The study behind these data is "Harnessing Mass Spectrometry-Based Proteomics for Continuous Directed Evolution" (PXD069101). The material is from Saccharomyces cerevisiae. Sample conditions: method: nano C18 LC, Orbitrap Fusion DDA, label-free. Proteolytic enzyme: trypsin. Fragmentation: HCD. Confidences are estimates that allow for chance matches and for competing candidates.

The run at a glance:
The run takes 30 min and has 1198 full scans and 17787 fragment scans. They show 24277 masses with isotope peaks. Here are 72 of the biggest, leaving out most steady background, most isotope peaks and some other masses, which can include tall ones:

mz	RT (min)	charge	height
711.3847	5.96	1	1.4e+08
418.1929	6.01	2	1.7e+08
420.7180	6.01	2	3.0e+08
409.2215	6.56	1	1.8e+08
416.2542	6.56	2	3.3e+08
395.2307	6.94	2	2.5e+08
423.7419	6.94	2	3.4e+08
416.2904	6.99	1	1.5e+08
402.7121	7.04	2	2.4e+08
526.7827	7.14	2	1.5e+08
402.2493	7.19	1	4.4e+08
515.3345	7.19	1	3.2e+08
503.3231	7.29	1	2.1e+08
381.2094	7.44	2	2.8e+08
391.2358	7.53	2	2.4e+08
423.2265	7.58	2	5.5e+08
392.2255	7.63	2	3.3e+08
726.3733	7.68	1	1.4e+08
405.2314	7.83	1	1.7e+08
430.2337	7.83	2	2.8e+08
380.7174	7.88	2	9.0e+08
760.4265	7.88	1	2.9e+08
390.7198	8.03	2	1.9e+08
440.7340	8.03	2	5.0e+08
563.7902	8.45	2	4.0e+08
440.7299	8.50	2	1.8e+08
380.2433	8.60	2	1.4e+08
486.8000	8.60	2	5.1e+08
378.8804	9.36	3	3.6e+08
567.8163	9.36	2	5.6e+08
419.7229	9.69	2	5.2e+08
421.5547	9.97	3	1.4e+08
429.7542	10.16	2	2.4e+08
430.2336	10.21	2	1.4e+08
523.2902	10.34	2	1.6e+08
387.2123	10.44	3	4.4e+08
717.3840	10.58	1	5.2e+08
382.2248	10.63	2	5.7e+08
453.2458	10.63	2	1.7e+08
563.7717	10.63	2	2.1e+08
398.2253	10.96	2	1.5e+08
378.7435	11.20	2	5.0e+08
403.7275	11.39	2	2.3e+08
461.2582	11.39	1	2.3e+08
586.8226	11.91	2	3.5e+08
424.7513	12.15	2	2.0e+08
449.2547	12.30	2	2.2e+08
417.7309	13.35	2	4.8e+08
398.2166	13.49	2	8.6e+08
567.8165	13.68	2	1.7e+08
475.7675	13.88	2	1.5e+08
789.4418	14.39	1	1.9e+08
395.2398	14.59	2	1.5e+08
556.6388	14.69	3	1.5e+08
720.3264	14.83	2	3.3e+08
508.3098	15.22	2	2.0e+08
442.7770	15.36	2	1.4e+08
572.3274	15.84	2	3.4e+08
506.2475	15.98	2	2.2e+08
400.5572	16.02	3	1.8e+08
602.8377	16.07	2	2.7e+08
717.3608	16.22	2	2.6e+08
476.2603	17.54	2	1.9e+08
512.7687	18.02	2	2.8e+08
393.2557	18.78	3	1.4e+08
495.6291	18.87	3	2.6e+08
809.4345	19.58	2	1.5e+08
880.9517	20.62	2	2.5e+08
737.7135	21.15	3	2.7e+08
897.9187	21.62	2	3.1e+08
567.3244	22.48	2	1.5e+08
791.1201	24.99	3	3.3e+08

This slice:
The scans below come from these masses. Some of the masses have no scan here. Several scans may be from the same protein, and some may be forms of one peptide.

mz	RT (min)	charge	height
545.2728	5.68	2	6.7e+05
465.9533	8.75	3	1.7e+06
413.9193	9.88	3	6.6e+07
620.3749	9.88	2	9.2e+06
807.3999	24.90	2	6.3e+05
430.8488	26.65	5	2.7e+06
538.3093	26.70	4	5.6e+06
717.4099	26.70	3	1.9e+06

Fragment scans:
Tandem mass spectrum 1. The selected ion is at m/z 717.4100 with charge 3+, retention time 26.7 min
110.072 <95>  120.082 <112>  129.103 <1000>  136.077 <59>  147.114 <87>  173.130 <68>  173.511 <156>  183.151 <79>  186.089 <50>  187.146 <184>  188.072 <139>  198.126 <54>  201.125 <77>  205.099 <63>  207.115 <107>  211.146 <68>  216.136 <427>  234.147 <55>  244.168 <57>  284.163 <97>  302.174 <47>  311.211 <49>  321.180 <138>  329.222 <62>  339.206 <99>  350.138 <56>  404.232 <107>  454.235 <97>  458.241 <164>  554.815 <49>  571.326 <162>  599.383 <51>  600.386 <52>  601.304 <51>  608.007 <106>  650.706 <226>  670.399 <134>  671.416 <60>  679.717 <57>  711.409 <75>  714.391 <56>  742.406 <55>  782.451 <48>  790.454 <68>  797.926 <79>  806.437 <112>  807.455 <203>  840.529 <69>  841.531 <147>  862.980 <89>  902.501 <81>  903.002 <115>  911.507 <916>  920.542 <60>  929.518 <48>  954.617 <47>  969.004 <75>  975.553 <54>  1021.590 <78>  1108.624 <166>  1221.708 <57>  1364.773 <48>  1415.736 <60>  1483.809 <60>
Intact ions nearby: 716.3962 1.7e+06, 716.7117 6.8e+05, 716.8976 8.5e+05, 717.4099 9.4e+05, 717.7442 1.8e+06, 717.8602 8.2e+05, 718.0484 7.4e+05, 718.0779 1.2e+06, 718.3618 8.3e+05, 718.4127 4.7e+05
Sequence: LSKPLQDFLSTLHVIHSSK
Est. probability: 99%
Marked peaks: 110.07 [H immonium], 120.08 [F immonium], 129.10 [y1-H2O], 147.11 [y1], 173.13 [a2], 183.15 [int(PL-CO)], 201.13 [b2], 211.15 [int(PL)], 216.14 [y2-H2O], 234.15 [y2], 284.16 [int(LST-H2O)], 302.17 [int(LST)], 311.21 [b3-H2O], 321.18 [y3], 329.22 [b3], 339.21 [int(PLQ)], 404.23 [y7^2+], 454.24 [int(PLQD)], 458.24 [y4], 554.82 [y10^2+], 571.33 [y5], 601.30 [int(PLQDF)], 608.01 [y16^3+], 650.71 [y17^3+], 670.40 [y6], 679.72 [y18^3+], 711.41 [p-H2O^3+], 714.39 [int(PLQDFL)], 742.41 [y13^2+], 782.45 [b7], 790.45 [b14^2+], 797.93 [y14-NH3^2+], 806.44 [y14^2+], 807.46 [y7], 862.98 [y15^2+], 902.50 [y16-H2O^2+], 903.00 [y16-H2O^2+ 13C], 911.51 [y16^2+], 920.54 [y8], 929.52 [b8], 975.55 [y17^2+], 1021.59 [y9], 1108.62 [y10], 1221.71 [y11], 1483.81 [y13]

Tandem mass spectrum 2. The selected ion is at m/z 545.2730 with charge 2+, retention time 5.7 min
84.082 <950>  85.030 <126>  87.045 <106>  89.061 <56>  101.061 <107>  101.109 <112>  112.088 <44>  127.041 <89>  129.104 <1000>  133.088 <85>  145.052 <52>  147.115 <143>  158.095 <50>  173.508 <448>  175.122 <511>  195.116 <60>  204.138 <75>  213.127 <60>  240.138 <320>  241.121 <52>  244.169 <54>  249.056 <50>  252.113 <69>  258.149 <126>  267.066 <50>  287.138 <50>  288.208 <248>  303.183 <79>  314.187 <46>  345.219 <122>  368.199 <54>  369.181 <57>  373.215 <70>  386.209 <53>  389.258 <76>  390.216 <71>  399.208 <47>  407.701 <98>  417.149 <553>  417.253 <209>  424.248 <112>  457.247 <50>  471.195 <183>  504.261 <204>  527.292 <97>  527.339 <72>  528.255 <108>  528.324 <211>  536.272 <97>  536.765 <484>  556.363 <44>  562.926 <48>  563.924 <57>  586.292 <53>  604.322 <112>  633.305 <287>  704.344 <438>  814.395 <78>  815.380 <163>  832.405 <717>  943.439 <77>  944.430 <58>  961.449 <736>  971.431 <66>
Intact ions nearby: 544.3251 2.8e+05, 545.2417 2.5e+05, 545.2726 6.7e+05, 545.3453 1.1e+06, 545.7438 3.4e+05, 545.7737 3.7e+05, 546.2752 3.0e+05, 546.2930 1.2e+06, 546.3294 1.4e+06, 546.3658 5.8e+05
Sequence: KEQAENSQR
Est. probability: 99%
Marked peaks: 84.08 [K-NH3 immonium], 101.11 [a1], 112.09 [R-NH3 immonium], 158.10 [y1-NH3], 175.12 [y1], 240.14 [b2-H2O], 241.12 [b2-NH3], 258.15 [b2], 303.18 [y2], 368.20 [b3-H2O], 369.18 [b3-NH3], 386.21 [b3], 390.22 [y3], 407.70 [y7-H2O^2+], 457.25 [b4], 504.26 [y4], 536.27 [p-H2O^2+], 536.77 [p-NH3^2+], 586.29 [b5], 633.31 [y5], 704.34 [y6], 814.40 [y7-H2O], 815.38 [y7-NH3], 832.41 [y7], 943.44 [y8-H2O], 944.43 [y8-NH3], 961.45 [y8]

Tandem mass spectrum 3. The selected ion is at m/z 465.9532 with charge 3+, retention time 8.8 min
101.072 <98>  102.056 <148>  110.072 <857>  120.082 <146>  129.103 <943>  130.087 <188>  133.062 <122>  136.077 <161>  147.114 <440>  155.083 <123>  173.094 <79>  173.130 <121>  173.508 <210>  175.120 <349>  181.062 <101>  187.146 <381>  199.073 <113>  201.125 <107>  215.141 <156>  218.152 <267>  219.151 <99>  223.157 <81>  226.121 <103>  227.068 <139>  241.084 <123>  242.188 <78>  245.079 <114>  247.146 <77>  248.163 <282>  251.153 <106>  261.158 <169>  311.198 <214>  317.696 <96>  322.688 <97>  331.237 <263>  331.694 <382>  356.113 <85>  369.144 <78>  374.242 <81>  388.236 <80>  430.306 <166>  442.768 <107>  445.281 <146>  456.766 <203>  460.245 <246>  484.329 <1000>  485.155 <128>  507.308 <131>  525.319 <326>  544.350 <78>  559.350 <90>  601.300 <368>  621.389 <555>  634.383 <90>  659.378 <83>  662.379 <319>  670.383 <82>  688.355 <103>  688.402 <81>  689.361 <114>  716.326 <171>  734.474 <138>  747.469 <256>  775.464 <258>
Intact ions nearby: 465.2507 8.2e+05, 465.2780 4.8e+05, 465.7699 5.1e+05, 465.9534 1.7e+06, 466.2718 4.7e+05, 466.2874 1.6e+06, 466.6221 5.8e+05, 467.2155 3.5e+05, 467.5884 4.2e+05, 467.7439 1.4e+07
Sequence: RAPVTHIHPLVR
Est. probability: 90%
Marked peaks: 110.07 [H immonium], 175.12 [y1], 311.20 [y5^2+], 322.69 [b6-H2O^2+], 331.69 [b6^2+], 388.24 [b7^2+], 456.77 [b8^2+], 484.33 [y4], 507.31 [b5-H2O], 525.32 [b5], 621.39 [y5], 634.38 [a6], 662.38 [b6], 734.47 [y6], 747.47 [a7], 775.46 [b7]

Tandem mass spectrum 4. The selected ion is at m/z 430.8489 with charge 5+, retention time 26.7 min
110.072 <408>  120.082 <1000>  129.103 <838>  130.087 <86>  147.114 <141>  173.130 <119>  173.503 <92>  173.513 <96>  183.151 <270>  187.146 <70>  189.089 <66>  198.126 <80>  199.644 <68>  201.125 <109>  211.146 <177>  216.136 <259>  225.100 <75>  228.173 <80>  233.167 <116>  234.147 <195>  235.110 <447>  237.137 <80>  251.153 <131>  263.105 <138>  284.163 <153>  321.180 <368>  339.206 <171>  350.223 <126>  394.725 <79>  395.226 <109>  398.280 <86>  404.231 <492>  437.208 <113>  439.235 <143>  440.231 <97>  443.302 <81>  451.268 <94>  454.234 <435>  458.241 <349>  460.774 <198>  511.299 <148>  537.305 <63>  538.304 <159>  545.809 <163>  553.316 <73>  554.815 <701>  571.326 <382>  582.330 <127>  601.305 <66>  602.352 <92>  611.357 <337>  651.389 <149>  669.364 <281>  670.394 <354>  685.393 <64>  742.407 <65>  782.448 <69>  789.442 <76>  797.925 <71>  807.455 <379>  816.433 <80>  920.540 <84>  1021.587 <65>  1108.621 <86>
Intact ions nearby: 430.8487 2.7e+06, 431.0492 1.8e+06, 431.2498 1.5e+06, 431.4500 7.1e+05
The same neutral mass as scan 1, in a different charge state and at about the same time. Recurring here: scan 1's y6, y7, y7^2+, y8, y9, y10, y10^2+ and y13^2+.
Sequence: LSKPLQDFLSTLHVIHSSK
Est. probability: 99%
Marked peaks: 110.07 [H immonium], 120.08 [F immonium], 129.10 [y1-H2O], 130.09 [y1-NH3], 147.11 [y1], 173.13 [a2], 183.15 [int(PL-CO)], 189.09 [int(ST)], 201.13 [b2], 211.15 [int(PL)], 216.14 [y2-H2O], 225.10 [int(HS)], 234.15 [y2], 235.11 [int(DF-CO)], 237.14 [int(HV)], 251.15 [int(LH)], 263.11 [int(DF)], 321.18 [y3], 339.21 [int(PLQ)], 350.22 [int(LHV)], 395.23 [y7-H2O^2+], 404.23 [y7^2+], 439.24 [int(STLH)], 440.23 [y4-H2O], 451.27 [int(TLHV)], 454.23 [int(PLQD)], 458.24 [y4], 460.77 [y8^2+], 511.30 [y9^2+], 545.81 [y10-H2O^2+], 553.32 [y5-H2O], 554.82 [y10^2+], 571.33 [y5], 601.31 [int(PLQDF)], 602.35 [y11-H2O^2+], 611.36 [y11^2+], 670.39 [y6], 742.41 [y13^2+], 782.45 [b7], 789.44 [y7-H2O], 797.93 [y14-NH3^2+], 807.46 [y7], 920.54 [y8], 1021.59 [y9], 1108.62 [y10]

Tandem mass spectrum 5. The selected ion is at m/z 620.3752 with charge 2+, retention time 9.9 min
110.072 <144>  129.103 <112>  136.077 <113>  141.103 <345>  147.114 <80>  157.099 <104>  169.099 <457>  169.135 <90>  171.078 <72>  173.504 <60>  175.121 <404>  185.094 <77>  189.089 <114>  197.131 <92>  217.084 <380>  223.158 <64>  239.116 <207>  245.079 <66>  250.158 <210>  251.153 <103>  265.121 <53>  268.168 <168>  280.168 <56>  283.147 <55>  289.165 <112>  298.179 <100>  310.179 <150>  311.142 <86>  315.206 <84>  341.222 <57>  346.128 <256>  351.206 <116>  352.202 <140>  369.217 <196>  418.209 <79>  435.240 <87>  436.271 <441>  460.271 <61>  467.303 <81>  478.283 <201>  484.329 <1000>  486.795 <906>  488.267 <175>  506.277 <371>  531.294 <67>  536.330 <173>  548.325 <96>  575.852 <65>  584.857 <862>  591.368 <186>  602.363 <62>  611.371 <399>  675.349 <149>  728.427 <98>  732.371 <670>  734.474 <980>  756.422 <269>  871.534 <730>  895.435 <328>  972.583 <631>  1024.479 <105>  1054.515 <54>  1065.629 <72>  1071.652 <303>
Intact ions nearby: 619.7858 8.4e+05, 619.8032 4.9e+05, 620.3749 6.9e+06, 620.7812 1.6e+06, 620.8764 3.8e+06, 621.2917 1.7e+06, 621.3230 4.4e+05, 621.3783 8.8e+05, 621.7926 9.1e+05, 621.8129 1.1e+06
Compared with scan 3, the neutral mass is about 156.10 Da lighter. Shared peaks include scan 3's y1, y4 and y6. Moved by the same mass: scan 3's b5 to 369.22 (b4 here), b6 to 506.28 (b5 here).
Sequence: APVTHIHPLVR
Est. probability: 99%
Marked peaks: 110.07 [H immonium], 141.10 [a2], 169.10 [b2], 169.14 [int(PV-CO)], 175.12 [y1], 197.13 [int(PV)], 223.16 [int(HI-CO)], 239.12 [int(TH)], 250.16 [b3-H2O], 251.15 [int(HI)], 268.17 [b3], 280.17 [int(PVT-H2O)], 298.18 [int(PVT)], 341.22 [a4], 351.21 [b4-H2O], 352.20 [int(THI)], 369.22 [b4], 435.24 [int(PVTH)], 436.27 [y7^2+], 467.30 [y4-NH3], 478.28 [y8-NH3^2+], 484.33 [y4], 486.80 [y8^2+], 488.27 [b5-H2O], 506.28 [b5], 536.33 [y9^2+], 548.33 [int(PVTHI)], 575.85 [y10-H2O^2+], 584.86 [y10^2+], 611.37 [p-H2O^2+], 728.43 [a7], 734.47 [y6], 756.42 [b7], 871.53 [y7], 972.58 [y8], 1065.63 [b10], 1071.65 [y9]

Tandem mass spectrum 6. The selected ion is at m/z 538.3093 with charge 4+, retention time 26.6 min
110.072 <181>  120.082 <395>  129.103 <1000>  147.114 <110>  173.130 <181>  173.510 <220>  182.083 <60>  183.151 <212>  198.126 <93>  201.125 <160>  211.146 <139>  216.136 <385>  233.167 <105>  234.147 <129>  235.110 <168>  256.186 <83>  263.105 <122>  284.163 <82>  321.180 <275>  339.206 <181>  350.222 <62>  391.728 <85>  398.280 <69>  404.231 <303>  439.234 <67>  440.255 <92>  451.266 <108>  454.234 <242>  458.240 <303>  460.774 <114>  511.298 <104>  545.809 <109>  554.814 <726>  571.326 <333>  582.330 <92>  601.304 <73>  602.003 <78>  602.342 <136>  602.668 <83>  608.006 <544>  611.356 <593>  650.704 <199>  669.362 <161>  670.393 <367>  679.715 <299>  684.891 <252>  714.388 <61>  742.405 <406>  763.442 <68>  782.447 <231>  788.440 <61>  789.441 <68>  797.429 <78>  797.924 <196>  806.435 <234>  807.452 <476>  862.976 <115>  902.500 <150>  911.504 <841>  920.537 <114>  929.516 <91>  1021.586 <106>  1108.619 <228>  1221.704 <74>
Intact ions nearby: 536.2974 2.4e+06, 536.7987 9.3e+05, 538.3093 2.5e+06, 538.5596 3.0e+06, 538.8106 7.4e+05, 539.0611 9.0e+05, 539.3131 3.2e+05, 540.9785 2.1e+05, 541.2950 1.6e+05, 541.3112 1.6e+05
The same neutral mass as scan 4, in a different charge state and at about the same time. Shared peaks include that scan's y8, y8^2+, y9, y9^2+, y10, y10^2+, y11^2+ and y13^2+.
Sequence: LSKPLQDFLSTLHVIHSSK
Est. probability: 99%
Marked peaks: 110.07 [H immonium], 120.08 [F immonium], 129.10 [y1-H2O], 147.11 [y1], 173.13 [a2], 183.15 [int(PL-CO)], 201.13 [b2], 211.15 [int(PL)], 216.14 [y2-H2O], 234.15 [y2], 235.11 [int(DF-CO)], 263.11 [int(DF)], 321.18 [y3], 339.21 [int(PLQ)], 350.22 [int(LHV)], 391.73 [b7^2+], 404.23 [y7^2+], 439.23 [int(STLH)], 454.23 [int(PLQD)], 458.24 [y4], 460.77 [y8^2+], 511.30 [y9^2+], 545.81 [y10-H2O^2+], 554.81 [y10^2+], 571.33 [y5], 601.30 [int(PLQDF)], 608.01 [y16^3+], 611.36 [y11^2+], 650.70 [y17^3+], 670.39 [y6], 679.72 [y18^3+], 684.89 [y12^2+], 714.39 [int(PLQDFL)], 742.41 [y13^2+], 782.45 [b7], 789.44 [y7-H2O], 797.43 [y14-H2O^2+], 797.92 [y14-NH3^2+], 806.44 [y14^2+], 807.45 [y7], 862.98 [y15^2+], 902.50 [y16-H2O^2+], 911.50 [y16^2+], 920.54 [y8], 929.52 [b8], 1021.59 [y9], 1108.62 [y10], 1221.70 [y11]

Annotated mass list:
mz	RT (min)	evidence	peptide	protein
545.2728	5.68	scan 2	KEQAENSQR	JLP1
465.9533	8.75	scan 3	RAPVTHIHPLVR	JLP1
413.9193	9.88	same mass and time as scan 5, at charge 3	APVTHIHPLVR	JLP1
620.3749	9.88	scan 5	APVTHIHPLVR	JLP1
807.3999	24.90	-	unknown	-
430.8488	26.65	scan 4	LSKPLQDFLSTLHVIHSSK	JLP1
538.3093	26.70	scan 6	LSKPLQDFLSTLHVIHSSK	JLP1
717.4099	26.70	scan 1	LSKPLQDFLSTLHVIHSSK	JLP1

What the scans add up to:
- Scans 1, 2, 3, 4, 5 and 6: 4 peptides of Alpha-ketoglutarate-dependent sulfonate dioxygenase (JLP1, Q12358). These scans cover residues 257-283 and 290-301 of its 412 residues.